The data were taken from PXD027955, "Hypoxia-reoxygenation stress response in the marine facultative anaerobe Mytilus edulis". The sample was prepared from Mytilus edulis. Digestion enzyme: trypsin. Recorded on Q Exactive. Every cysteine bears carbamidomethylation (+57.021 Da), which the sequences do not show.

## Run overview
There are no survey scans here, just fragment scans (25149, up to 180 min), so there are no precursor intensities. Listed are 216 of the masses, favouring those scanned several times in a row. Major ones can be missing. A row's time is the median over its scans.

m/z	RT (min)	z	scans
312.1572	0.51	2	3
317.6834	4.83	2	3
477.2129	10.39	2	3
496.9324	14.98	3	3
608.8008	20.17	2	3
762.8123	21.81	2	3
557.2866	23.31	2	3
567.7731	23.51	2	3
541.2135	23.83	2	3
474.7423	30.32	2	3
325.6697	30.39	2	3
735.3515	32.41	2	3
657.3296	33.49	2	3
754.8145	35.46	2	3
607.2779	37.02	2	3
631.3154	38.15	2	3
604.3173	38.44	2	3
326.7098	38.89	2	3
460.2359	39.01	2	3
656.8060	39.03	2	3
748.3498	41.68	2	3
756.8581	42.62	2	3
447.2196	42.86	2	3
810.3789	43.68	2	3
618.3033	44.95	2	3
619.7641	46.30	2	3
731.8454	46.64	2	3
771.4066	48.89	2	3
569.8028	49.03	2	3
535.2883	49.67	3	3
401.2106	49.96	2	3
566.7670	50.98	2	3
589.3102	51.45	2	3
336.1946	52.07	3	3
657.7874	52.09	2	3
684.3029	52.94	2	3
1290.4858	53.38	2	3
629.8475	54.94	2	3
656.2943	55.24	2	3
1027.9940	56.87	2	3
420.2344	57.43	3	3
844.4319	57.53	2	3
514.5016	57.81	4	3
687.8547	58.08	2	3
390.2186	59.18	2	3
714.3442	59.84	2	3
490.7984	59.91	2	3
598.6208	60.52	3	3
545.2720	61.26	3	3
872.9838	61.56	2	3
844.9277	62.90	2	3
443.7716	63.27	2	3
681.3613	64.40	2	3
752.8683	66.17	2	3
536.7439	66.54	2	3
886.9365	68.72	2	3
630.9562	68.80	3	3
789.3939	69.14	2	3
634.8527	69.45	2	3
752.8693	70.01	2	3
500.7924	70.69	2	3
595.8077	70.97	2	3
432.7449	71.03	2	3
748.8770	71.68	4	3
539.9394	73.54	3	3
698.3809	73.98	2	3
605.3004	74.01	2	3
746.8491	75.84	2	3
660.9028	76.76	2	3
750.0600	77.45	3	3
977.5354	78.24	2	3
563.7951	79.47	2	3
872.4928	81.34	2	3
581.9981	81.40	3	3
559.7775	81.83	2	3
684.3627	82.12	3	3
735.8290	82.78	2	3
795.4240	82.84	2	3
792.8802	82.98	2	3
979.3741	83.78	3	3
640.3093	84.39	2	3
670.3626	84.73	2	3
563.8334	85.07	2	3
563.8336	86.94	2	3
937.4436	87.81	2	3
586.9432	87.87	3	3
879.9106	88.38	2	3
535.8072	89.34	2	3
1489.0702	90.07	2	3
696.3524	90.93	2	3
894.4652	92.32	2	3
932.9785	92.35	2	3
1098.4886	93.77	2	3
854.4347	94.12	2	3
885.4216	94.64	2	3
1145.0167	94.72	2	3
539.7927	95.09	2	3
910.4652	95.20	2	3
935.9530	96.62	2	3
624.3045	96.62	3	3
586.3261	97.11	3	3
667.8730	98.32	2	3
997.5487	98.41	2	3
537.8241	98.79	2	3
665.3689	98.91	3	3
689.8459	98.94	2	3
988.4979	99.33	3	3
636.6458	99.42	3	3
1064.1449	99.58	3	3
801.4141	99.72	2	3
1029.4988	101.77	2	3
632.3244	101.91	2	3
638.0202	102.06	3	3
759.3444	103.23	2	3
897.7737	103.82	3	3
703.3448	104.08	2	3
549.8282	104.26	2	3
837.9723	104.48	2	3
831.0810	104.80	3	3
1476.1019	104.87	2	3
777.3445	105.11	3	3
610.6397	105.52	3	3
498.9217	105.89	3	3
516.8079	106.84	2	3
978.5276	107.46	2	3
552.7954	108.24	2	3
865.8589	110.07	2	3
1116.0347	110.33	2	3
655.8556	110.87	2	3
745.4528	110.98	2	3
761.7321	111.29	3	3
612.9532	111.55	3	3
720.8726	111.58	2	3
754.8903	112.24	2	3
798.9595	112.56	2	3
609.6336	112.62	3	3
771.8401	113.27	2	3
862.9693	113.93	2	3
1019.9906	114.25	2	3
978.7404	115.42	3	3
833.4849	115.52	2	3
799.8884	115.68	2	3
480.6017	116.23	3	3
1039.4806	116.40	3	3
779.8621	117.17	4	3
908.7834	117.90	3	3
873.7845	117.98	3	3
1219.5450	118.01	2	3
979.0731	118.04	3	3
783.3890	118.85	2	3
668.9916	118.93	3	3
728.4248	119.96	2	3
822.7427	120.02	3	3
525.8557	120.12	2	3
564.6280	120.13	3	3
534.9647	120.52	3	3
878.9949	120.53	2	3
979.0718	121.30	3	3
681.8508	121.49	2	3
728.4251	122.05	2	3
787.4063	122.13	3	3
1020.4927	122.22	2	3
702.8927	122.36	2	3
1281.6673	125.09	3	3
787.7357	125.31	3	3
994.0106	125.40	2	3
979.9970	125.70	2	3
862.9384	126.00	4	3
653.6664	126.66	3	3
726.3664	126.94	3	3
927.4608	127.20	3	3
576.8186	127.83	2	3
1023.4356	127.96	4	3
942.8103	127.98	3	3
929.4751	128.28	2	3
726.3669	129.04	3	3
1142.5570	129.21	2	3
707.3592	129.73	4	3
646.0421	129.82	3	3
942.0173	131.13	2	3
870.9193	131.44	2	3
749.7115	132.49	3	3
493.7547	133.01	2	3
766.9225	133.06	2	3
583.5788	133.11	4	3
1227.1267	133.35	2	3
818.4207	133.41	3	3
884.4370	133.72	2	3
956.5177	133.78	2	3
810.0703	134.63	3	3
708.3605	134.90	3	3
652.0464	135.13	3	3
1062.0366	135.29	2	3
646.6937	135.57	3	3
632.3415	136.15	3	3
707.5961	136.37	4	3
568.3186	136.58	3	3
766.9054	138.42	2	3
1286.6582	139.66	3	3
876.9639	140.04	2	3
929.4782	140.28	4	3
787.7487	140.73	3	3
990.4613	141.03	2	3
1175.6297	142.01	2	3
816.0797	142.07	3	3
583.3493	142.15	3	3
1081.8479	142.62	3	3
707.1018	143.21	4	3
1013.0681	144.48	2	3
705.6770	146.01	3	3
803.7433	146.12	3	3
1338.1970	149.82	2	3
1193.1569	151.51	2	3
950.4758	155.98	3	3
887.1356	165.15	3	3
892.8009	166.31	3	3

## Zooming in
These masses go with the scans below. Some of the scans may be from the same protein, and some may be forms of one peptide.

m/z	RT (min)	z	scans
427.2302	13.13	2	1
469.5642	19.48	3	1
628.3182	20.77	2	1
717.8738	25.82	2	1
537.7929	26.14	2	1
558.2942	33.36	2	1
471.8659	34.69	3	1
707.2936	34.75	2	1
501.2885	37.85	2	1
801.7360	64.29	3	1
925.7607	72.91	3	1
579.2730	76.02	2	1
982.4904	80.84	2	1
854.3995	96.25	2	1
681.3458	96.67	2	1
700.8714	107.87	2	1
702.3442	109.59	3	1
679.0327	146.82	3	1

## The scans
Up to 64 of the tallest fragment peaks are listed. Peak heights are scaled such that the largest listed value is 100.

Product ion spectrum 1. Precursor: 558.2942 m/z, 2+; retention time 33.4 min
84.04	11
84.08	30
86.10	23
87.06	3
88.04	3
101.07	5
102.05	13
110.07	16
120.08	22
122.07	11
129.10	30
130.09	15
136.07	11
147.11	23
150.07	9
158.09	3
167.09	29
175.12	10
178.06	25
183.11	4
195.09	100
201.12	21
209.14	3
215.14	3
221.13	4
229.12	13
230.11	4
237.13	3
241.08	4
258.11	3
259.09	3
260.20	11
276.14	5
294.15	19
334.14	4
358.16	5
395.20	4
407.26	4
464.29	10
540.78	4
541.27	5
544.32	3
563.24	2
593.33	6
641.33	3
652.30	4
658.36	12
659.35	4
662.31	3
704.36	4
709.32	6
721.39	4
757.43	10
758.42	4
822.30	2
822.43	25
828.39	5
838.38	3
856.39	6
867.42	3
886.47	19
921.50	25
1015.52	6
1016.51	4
Matched peaks:
86.10 → Imm-L/I
201.12 → a(2)
886.47 → y(7)
229.12 → b(2)
102.05 → Imm-E
658.36 → y(5)
84.04 → Imm-E-H2O
757.43 → y(6)
175.12 → y(1)
1015.52 → y(8)
101.07 → Imm-Q
358.16 → b(3)
87.06 → Imm-N
544.32 → y(4)
641.33 → y(5)-NH3
158.09 → y(1)-NH3
Peptide call: VEEVNQQLR isolated at M+1 (confidence 99%)

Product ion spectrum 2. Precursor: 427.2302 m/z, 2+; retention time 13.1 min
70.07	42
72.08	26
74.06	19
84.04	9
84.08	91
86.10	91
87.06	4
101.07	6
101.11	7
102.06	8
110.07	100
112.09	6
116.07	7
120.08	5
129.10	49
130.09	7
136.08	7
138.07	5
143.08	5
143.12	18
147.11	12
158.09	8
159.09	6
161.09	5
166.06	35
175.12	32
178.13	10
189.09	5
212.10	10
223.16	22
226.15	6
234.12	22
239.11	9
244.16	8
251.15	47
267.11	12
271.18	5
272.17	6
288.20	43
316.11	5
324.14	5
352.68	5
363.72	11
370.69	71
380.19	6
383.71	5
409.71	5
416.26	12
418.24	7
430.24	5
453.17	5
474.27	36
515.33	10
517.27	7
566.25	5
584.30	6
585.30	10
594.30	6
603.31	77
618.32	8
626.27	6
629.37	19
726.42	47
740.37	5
Matched peaks:
110.07 → Imm-H
86.10 → Imm-L/I
603.31 → y(5)
370.69 → y(6)²⁺
251.15 → b(2)
288.20 → y(2)
474.27 → y(4)
175.12 → y(1)
223.16 → a(2)
267.11 → internal HE
585.30 → y(5)-H2O
84.04 → Imm-E-H2O
239.11 → internal HE-CO
158.09 → y(1)-NH3
102.06 → Imm-E
112.09 → Imm-R-NH3
380.19 → b(3)
271.18 → y(2)-NH3
316.11 → internal EGE
740.37 → y(6)
453.17 → internal HEGE
Peptide call: LHEGEIR (confidence 98%)

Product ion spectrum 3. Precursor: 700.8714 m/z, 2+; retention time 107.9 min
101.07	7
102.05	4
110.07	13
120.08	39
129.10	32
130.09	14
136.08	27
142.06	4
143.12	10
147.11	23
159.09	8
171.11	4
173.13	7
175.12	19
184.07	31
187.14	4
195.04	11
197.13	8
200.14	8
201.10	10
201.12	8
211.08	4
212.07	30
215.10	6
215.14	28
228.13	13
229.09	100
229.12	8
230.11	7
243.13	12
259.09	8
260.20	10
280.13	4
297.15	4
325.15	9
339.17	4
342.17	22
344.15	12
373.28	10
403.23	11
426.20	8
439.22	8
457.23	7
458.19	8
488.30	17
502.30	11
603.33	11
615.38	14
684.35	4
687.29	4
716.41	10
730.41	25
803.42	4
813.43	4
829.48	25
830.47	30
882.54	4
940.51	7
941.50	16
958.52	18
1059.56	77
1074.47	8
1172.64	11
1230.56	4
Matched peaks:
229.09 → b(2)
1059.56 → y(9)
129.10 → y(1)-H2O
830.47 → y(7)
212.07 → b(2)-NH3
215.14 → internal IT
147.11 → y(1)
342.17 → b(3)
958.52 → y(8)
488.30 → y(4)
941.50 → y(8)-NH3
130.09 → y(1)-NH3
228.13 → internal NI
603.33 → y(5)
1172.64 → y(10)
201.10 → a(2)
373.28 → y(3)
260.20 → y(2)
716.41 → y(6)
325.15 → b(3)-NH3
229.12 → internal LD
201.12 → internal LD-CO
200.14 → internal NI-CO
197.13 → internal IT-H2O
426.20 → b(4)-NH3
458.19 → internal NLDD
101.07 → Imm-Q
230.11 → internal TQ
940.51 → y(8)-H2O
187.14 → internal IT-CO
813.43 → y(7)-NH3
211.08 → b(2)-H2O
Peptide call: NNITQNLDDLLK (confidence 99%)

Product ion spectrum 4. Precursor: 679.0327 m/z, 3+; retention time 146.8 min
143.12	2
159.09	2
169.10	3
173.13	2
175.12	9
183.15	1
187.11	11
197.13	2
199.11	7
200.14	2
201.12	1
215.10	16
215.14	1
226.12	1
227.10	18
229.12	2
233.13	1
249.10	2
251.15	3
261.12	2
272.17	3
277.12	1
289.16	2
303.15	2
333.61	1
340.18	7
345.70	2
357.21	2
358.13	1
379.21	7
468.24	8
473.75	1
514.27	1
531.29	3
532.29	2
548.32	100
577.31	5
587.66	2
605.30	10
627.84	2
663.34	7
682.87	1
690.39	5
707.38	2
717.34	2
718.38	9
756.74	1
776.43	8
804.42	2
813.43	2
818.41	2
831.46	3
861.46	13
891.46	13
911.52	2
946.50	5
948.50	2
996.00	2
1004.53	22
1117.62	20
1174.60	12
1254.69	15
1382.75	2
Matched peaks:
548.32 → y(4)
1004.53 → y(8)
1117.62 → y(9)
227.10 → internal PE
215.10 → b(2)
1254.69 → y(10)
861.46 → y(14)²⁺
891.46 → y(7)
187.11 → a(2)
605.30 → internal PEIQH
175.12 → y(1)
718.38 → internal PEIQHL
776.43 → y(6)
468.24 → internal PEIQ
663.34 → y(5)
199.11 → internal PE-CO
340.18 → internal PEI
379.21 → internal IQH
531.29 → y(4)-NH3
251.15 → internal HL
229.12 → internal LD
1382.75 → y(11)
627.84 → y(10)²⁺
197.13 → internal VP
261.12 → internal PY
804.42 → y(13)-NH3²⁺
682.87 → y(11)-H2O²⁺
233.13 → internal PY-CO
201.12 → internal LD-CO
Peptide call: VDVPEIQHLLDLDPYLR (confidence 99%)

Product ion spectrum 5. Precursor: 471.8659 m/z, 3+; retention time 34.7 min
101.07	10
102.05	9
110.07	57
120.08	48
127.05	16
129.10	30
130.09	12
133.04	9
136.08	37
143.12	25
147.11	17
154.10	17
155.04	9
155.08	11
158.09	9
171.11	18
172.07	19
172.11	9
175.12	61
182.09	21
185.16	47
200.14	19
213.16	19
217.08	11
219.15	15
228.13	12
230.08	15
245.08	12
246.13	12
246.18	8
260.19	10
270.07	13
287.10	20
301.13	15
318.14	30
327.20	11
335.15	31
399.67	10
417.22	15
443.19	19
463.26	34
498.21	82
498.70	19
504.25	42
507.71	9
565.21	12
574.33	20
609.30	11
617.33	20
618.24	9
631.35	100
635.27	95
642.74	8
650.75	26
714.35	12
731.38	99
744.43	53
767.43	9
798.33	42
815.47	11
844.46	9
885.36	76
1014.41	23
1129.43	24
Matched peaks:
635.27 → y(4)
498.21 → y(3)
885.36 → y(6)
175.12 → y(1)
110.07 → Imm-H
798.33 → y(5)
136.08 → Imm-Y
335.15 → y(2)
318.14 → y(4)²⁺
650.75 → y(10)²⁺
143.12 → a(2)
1129.43 → y(8)
1014.41 → y(7)
287.10 → internal GND
498.70 → y(7)-H2O²⁺
172.07 → internal GN
443.19 → y(6)²⁺
171.11 → b(2)
230.08 → internal ND
301.13 → internal YH
245.08 → internal DE
565.21 → y(8)²⁺
217.08 → internal ES
399.67 → y(5)²⁺
133.04 → Imm-C(cam)
102.05 → Imm-E
507.71 → y(7)²⁺
618.24 → y(4)-NH3
158.09 → y(1)-NH3
Peptide call: IGNDESYHYCR (confidence 99%)

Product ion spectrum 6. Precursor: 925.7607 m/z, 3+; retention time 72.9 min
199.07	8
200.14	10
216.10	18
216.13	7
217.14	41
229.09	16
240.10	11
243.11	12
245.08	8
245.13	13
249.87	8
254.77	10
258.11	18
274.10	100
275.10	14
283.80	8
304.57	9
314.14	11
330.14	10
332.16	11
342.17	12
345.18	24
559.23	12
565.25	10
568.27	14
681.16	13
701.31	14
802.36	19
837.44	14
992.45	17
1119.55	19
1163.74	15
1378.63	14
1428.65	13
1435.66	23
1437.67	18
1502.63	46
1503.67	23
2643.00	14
Matched peaks:
274.10 → b(3)
1502.63 → b(14)
802.36 → b(8)
701.31 → b(7)
342.17 → internal NNI
559.23 → y(5)-NH3
330.14 → internal TNN
Peptide call: SADVEQATDEQEKAPIATNEATNNID isolated at M+1 (confidence 55%)

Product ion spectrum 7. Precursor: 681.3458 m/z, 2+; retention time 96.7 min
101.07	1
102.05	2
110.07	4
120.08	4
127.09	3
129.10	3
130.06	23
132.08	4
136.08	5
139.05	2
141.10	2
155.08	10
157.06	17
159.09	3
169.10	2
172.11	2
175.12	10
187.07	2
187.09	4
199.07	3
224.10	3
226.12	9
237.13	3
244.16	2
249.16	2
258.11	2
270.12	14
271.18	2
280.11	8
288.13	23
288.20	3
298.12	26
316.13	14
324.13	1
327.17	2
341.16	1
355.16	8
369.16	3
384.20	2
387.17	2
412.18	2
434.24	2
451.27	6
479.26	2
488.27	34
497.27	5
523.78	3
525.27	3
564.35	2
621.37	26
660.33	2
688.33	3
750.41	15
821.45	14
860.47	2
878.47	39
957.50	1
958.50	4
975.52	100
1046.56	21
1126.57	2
Matched peaks:
975.52 → y(9)
878.47 → y(8)
488.27 → y(9)²⁺
621.37 → y(5)
298.12 → b(2)-H2O
288.13 → a(2)
1046.56 → y(10)
750.41 → y(6)
821.45 → y(7)
316.13 → b(2)
155.08 → internal PG
175.12 → y(1)
226.12 → internal APG
355.16 → internal PGAE
451.27 → y(3)
136.08 → Imm-Y
958.50 → y(9)-NH3
288.20 → y(2)
159.09 → Imm-W
127.09 → internal PG-CO
525.27 → internal PGAEGL
523.78 → y(10)²⁺
369.16 → b(3)-H2O
564.35 → y(4)
141.10 → internal AP-CO
102.05 → a(1)
479.26 → y(9)-H2O²⁺
271.18 → y(2)-NH3
387.17 → b(3)
434.24 → y(3)-NH3
412.18 → internal PGAEG
258.11 → internal GAE
187.07 → internal EG
169.10 → internal AP
860.47 → y(8)-H2O
957.50 → y(9)-H2O
Peptide call: EWAPGAEGLYLR (confidence 99%)

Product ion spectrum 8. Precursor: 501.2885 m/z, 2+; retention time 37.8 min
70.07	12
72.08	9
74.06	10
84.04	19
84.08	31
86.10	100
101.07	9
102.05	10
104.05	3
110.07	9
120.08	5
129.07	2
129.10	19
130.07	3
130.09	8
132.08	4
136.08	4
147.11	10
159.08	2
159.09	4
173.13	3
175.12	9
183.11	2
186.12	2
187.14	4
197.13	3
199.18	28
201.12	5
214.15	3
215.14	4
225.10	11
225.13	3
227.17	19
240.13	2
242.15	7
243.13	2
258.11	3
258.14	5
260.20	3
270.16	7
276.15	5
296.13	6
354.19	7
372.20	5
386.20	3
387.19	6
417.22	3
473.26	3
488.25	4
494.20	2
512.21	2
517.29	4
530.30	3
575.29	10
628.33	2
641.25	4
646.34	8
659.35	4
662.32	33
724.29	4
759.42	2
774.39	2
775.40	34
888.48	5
Matched peaks:
86.10 → Imm-L/I
775.40 → y(8)
662.32 → y(7)
199.18 → a(2)
84.04 → Imm-Q-NH3
227.17 → b(2)
575.29 → y(6)
101.07 → Imm-Q
175.12 → y(1)
201.12 → internal IS
888.48 → y(9)
173.13 → internal IS-CO
417.22 → y(4)
183.11 → internal IS-H2O
159.08 → internal SA
Peptide call: ILISSAQGGR (confidence 99%)
Likely also present: SHASEETLELQEK, charge 3, m/z 500.91; its peaks: y(1) 147.11, b(2) 225.10, y(2) 276.15, b(3) 296.13, b(5) 512.21, y(4) 517.29, b(6) 641.25, y(5) 646.34, y(6) 759.42

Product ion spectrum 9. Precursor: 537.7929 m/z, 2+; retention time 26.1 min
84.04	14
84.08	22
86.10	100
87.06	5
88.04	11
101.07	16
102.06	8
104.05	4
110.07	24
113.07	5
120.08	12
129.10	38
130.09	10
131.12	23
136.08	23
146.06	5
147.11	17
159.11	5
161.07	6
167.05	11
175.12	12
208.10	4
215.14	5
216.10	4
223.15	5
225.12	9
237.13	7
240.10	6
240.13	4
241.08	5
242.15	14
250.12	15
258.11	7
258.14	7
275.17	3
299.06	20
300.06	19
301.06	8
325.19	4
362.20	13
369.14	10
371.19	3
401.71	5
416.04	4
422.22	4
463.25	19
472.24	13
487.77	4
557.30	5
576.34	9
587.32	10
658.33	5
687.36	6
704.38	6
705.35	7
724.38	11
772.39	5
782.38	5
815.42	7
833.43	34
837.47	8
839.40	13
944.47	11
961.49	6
Matched peaks:
86.10 → Imm-L/I
129.10 → y(1)-H2O
833.43 → y(7)
84.08 → Imm-K-NH3
463.25 → y(4)
147.11 → y(1)
101.07 → Imm-Q
84.04 → Imm-E-H2O
242.15 → b(2)
472.24 → y(8)-H2O²⁺
362.20 → y(3)
944.47 → y(8)-NH3
130.09 → y(1)-NH3
576.34 → y(5)
225.12 → b(2)-NH3
102.06 → Imm-E
815.42 → y(7)-H2O
258.14 → y(2)-NH3
687.36 → y(6)-NH3
704.38 → y(6)
961.49 → y(8)
371.19 → b(3)
275.17 → y(2)
Peptide call: IQEQLTSQK (confidence 99%)

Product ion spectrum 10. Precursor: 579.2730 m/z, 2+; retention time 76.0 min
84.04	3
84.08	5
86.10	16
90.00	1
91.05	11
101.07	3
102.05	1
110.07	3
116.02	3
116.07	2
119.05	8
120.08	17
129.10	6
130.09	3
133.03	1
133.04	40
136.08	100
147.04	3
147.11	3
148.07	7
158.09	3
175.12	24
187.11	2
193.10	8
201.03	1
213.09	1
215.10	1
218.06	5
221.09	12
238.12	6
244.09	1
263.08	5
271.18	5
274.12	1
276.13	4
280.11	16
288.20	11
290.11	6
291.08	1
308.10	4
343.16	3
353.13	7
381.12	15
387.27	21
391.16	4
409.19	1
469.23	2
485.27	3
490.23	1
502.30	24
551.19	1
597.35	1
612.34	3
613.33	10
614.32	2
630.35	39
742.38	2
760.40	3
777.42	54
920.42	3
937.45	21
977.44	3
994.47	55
Matched peaks:
136.08 → Imm-Y
994.47 → y(8)
777.42 → y(6)
133.04 → Imm-C(cam)
630.35 → y(5)
502.30 → y(4)
175.12 → y(1)
937.45 → y(7)
387.27 → y(3)
120.08 → Imm-F
280.11 → internal CF-CO
86.10 → Imm-L/I
381.12 → b(3)
221.09 → b(2)
288.20 → y(2)
613.33 → y(5)-NH3
193.10 → a(2)
353.13 → a(3)
218.06 → internal GC
271.18 → y(2)-NH3
276.13 → internal FQ
308.10 → internal CF
391.16 → internal FQD
612.34 → y(5)-H2O
84.04 → Imm-Q-NH3
977.44 → y(8)-NH3
920.42 → y(7)-NH3
101.07 → Imm-Q
343.16 → internal QDV
158.09 → y(1)-NH3
485.27 → y(4)-NH3
760.40 → y(6)-NH3
469.23 → y(7)²⁺
187.11 → internal DV-CO
551.19 → internal CFQD
490.23 → internal FQDV
244.09 → internal QD
215.10 → internal DV
Peptide call: YGCFQDVIR (confidence 99%)

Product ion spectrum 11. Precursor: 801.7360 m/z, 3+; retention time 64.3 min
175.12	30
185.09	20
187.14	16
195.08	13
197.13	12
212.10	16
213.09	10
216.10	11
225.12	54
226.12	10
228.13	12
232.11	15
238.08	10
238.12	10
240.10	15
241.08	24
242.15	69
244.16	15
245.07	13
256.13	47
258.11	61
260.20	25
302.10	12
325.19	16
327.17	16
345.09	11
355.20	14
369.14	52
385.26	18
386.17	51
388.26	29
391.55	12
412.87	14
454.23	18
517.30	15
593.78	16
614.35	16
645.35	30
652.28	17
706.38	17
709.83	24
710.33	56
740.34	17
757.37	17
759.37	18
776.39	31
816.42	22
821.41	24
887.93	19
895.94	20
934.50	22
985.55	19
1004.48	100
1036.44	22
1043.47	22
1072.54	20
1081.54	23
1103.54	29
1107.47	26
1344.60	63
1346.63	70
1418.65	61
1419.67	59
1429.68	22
Matched peaks:
1004.48 → y(8)
1346.63 → y(11)
242.15 → b(2)
225.12 → b(2)-NH3
386.17 → internal QEQ
776.39 → y(6)
645.35 → y(5)
1103.54 → y(9)
388.26 → y(3)
260.20 → y(2)
895.94 → y(15)²⁺
759.37 → y(6)-NH3
517.30 → y(4)
Peptide call: IQEQLTSQKNEVNNMQEQLK isolated at M+1 (confidence 80%); or IQEQ[Deamidated]LTSQKNEVNNMQEQLK (confidence 15%)

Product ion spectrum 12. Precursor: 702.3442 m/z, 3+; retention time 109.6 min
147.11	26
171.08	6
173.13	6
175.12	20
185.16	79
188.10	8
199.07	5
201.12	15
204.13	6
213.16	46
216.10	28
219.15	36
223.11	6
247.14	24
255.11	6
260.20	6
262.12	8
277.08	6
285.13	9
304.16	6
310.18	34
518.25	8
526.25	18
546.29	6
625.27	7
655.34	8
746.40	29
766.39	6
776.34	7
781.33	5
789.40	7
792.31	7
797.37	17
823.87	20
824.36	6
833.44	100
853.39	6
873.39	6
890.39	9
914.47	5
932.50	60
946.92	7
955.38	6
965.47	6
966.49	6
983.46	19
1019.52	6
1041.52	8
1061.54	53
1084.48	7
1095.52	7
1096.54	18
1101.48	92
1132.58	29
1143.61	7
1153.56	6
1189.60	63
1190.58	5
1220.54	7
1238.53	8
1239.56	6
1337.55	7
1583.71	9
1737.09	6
Matched peaks:
1101.48 → y(9)
185.16 → a(2)
213.16 → b(2)
310.18 → y(2)
147.11 → y(1)
823.87 → y(13)²⁺
526.25 → y(4)
890.39 → y(7)
1238.53 → y(10)
1220.54 → y(10)-H2O
776.34 → y(6)
946.92 → y(15)²⁺
873.39 → y(14)²⁺
Peptide call: LVFVFNFHPNNSYTDYK (confidence 99%)

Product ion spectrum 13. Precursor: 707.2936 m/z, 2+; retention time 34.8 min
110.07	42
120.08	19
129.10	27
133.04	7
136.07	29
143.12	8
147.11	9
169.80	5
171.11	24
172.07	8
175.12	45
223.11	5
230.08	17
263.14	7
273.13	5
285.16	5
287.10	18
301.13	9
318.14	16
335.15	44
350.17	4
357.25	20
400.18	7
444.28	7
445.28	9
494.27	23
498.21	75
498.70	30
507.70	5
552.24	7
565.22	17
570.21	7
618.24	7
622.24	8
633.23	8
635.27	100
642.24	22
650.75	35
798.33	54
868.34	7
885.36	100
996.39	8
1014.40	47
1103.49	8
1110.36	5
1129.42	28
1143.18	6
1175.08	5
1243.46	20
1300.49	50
Same neutral mass as scan 5, in a different charge state and at about the same time. The peaks in common include scan 5's y(4), y(5), y(6), y(7), y(7)²⁺, y(8), y(8)²⁺ and y(10)²⁺.
Matched peaks:
885.36 → y(6)
635.27 → y(4)
498.21 → y(3)
798.33 → y(5)
1300.49 → y(10)
1014.40 → y(7)
175.12 → y(1)
335.15 → y(2)
110.07 → Imm-H
650.75 → y(10)²⁺
498.70 → y(7)-H2O²⁺
136.07 → Imm-Y
1129.42 → y(8)
171.11 → b(2)
642.24 → y(10)-NH3²⁺
1243.46 → y(9)
287.10 → internal GND
230.08 → internal ND
565.22 → y(8)²⁺
301.13 → internal YH
622.24 → y(9)²⁺
172.07 → internal GN
143.12 → a(2)
996.39 → y(7)-H2O
400.18 → b(4)
868.34 → y(6)-NH3
133.04 → Imm-C(cam)
618.24 → y(4)-NH3
507.70 → y(7)²⁺
285.16 → b(3)
273.13 → internal YH-CO
Peptide call: IGNDESYHYCR (confidence 99%)

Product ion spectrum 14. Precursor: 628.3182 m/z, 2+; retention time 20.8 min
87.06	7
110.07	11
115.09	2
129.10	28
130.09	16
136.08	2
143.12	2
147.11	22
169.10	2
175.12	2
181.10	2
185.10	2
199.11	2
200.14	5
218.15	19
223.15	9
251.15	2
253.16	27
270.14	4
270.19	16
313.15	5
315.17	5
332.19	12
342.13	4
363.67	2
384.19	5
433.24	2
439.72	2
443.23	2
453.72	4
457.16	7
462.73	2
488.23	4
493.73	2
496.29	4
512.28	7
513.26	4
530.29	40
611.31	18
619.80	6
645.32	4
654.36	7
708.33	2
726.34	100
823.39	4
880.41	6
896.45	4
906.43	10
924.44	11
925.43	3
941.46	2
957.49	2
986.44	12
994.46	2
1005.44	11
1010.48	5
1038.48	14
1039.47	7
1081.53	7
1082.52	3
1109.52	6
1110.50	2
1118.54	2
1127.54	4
Matched peaks:
726.34 → b(6)
530.29 → y(5)
129.10 → y(1)-H2O
253.16 → b(2)-NH3
147.11 → y(1)
218.15 → y(2)
611.31 → b(5)
270.19 → b(2)
130.09 → y(1)-NH3
1038.48 → b(9)
332.19 → y(3)
986.44 → y(9)
924.44 → b(8)
906.43 → b(8)-H2O
1081.53 → a(10)
457.16 → internal PEDD
87.06 → Imm-N
512.28 → y(5)-H2O
619.80 → parent-NH3²⁺
1109.52 → b(10)
313.15 → internal PTN
384.19 → internal PTNA
315.17 → y(3)-NH3
200.14 → y(2)-H2O
1010.48 → a(9)
896.45 → a(8)
453.72 → b(8)-H2O²⁺
823.39 → b(7)
496.29 → b(4)
645.32 → y(6)
513.26 → y(5)-NH3
342.13 → internal PED
199.11 → internal PT
708.33 → b(6)-H2O
433.24 → y(4)
181.10 → internal PT-H2O
493.73 → y(9)²⁺
462.73 → b(8)²⁺
363.67 → b(6)²⁺
Peptide call: IRPEDDPTNAK (confidence 99%)

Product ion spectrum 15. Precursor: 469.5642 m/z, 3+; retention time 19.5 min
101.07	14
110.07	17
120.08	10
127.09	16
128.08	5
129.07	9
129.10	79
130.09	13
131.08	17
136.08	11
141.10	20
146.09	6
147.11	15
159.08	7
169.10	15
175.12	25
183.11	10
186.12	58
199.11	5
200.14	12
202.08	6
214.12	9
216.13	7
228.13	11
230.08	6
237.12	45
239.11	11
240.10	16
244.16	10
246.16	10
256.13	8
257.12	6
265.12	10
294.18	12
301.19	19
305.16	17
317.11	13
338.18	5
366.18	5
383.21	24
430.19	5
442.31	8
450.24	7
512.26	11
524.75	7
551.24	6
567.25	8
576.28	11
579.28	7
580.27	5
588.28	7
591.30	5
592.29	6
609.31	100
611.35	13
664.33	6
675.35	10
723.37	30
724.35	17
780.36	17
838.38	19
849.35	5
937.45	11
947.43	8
Matched peaks:
609.31 → y(5)
186.12 → a(2)
175.12 → y(1)
383.21 → y(3)
838.38 → y(7)
110.07 → Imm-H
305.16 → y(5)²⁺
780.36 → b(7)-H2O
101.07 → Imm-Q
937.45 → y(8)
512.26 → y(4)
246.16 → y(2)
214.12 → b(2)
588.28 → y(10)-H2O²⁺
524.75 → y(9)-NH3²⁺
592.29 → y(5)-NH3
591.30 → y(5)-H2O
Peptide call: NVQQVNDPEHAR (confidence 99%)

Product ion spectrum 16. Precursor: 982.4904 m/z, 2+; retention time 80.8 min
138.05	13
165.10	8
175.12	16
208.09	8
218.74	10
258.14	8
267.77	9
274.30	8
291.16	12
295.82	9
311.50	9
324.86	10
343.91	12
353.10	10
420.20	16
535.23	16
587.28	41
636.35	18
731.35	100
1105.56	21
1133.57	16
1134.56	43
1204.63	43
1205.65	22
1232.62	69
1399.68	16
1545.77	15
Matched peaks:
731.35 → y(7)
1232.62 → b(12)
1134.56 → b(11) iso1
1204.63 → a(12)
587.28 → b(5)
1105.56 → a(11)
420.20 → y(4)
535.23 → y(5)
1133.57 → b(11)
291.16 → y(3)
Peptide call: VRESDGSFAAIVPVDEGSK isolated at M+1 (confidence 90%)

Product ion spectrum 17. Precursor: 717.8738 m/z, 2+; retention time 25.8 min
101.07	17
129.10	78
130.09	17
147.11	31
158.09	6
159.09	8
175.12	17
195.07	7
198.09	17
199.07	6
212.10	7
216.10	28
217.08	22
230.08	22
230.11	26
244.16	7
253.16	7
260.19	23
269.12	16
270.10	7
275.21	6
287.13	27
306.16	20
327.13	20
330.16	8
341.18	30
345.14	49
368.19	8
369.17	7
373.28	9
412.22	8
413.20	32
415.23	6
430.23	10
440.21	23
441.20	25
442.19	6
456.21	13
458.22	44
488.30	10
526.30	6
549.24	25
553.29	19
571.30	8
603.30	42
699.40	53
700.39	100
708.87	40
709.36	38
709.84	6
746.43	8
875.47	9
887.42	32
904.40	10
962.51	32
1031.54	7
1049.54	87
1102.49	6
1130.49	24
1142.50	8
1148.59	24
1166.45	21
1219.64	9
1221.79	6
Matched peaks:
1049.54 → y(9)
129.10 → y(1)-H2O
708.87 → parent-H2O²⁺
709.36 → parent-NH3²⁺
962.51 → y(8)
147.11 → y(1)
216.10 → b(2)
287.13 → b(3)
1148.59 → y(10)
101.07 → a(1)
198.09 → b(2)-H2O
130.09 → y(1)-NH3
269.12 → b(3)-H2O
456.21 → b(5)-NH3
1219.64 → y(11)
875.47 → y(7)
746.43 → y(6)
1142.50 → b(11)-H2O
368.19 → b(4)-H2O
369.17 → b(4)-NH3
270.10 → b(3)-NH3
1031.54 → y(9)-H2O
275.21 → y(2)
199.07 → b(2)-NH3
Peptide call: QSAVSSETEQLKK (confidence 99%)

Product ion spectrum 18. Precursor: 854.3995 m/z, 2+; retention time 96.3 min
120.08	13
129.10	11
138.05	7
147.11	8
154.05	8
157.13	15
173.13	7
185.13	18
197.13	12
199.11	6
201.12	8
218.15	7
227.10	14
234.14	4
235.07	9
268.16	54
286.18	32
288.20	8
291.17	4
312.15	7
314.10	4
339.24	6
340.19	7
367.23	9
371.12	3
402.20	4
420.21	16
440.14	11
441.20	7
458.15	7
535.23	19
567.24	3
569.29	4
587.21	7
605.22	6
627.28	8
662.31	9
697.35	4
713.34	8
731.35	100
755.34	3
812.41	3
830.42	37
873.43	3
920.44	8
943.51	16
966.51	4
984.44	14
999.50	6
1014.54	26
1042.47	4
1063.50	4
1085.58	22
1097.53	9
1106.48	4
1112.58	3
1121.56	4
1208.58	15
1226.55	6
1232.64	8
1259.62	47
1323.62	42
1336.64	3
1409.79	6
Matched peaks:
731.35 → y(7)
830.42 → y(8)
1014.54 → y(10)
1085.58 → y(11)
535.23 → y(5)
943.51 → y(9)
420.21 → y(4)
120.08 → Imm-F
129.10 → y(1)-H2O
147.11 → y(1)
1232.64 → y(12)
713.34 → y(7)-H2O
441.20 → internal PVDE
312.15 → internal PVD
458.15 → b(5)-H2O
605.22 → b(6)-H2O
291.17 → y(3)
234.14 → y(2)
402.20 → y(4)-H2O
314.10 → b(3)-H2O
812.41 → y(8)-H2O
371.12 → b(4)-H2O
Peptide call: ESDGSFAAIVPVDEGSK (confidence 90%)

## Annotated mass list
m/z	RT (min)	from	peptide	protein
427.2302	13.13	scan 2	LHEGEIR	1,4-alpha-glucan branching enzyme (A0A8S3RKR2)
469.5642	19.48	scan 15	NVQQVNDPEHAR	RRBP1 (A0A8S3U509)
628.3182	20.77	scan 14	IRPEDDPTNAK	GRIN (A0A8S3TM85)
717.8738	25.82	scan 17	QSAVSSETEQLKK	RRBP1 (A0A8S3U509)
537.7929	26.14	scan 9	IQEQLTSQK	RRBP1 (A0A8S3U509)
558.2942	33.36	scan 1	VEEVNQQLR isolated at M+1	RRBP1 (A0A8S3U509)
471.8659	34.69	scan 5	IGNDESYHYCR	1,4-alpha-glucan branching enzyme (A0A8S3RKR2)
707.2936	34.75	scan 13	IGNDESYHYCR	1,4-alpha-glucan branching enzyme (A0A8S3RKR2)
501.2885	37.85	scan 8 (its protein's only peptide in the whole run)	ILISSAQGGR	Annexin (A0A8S3QGC9) (rests on one peptide)
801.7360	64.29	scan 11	IQEQLTSQKNEVNNMQEQLK isolated at M+1 (uncertain)	RRBP1 (A0A8S3U509)
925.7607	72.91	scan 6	SADVEQATDEQEKAPIATNEATNNID isolated at M+1 (uncertain)	GRIN (A0A8S3TM85), if the peptide is right
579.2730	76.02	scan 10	YGCFQDVIR	1,4-alpha-glucan branching enzyme (A0A8S3RKR2)
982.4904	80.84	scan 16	VRESDGSFAAIVPVDEGSK isolated at M+1	GRIN (A0A8S3TM85)
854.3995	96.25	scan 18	ESDGSFAAIVPVDEGSK	GRIN (A0A8S3TM85)
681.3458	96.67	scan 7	EWAPGAEGLYLR	1,4-alpha-glucan branching enzyme (A0A8S3RKR2)
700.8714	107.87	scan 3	NNITQNLDDLLK	RRBP1 (A0A8S3U509)
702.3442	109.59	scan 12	LVFVFNFHPNNSYTDYK	1,4-alpha-glucan branching enzyme (A0A8S3RKR2)
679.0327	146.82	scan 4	VDVPEIQHLLDLDPYLR	1,4-alpha-glucan branching enzyme (A0A8S3RKR2)

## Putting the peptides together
- Scans 1, 3, 9, 11, 15 and 17: 6 peptides of RRBP1 (MEDL_53555, A0A8S3U509). These scans cover residues 101-112, 477-485, 655-674, 705-717 and 912-923 of its 1020 residues.
- Scans 2, 4, 5, 7, 10, 12 and 13: 6 peptides of 1,4-alpha-glucan branching enzyme (MEDL_23370, A0A8S3RKR2). These scans cover residues 8-31, 34-42, 75-86, 542-552 and 610-626 of its 688 residues.
- Scans 14, 16 and 18: 3 peptides of GRIN (MEDL_47377, A0A8S3TM85). These scans cover residues 149-159 and 285-303 of its 462 residues. Scan 6 may belong here too.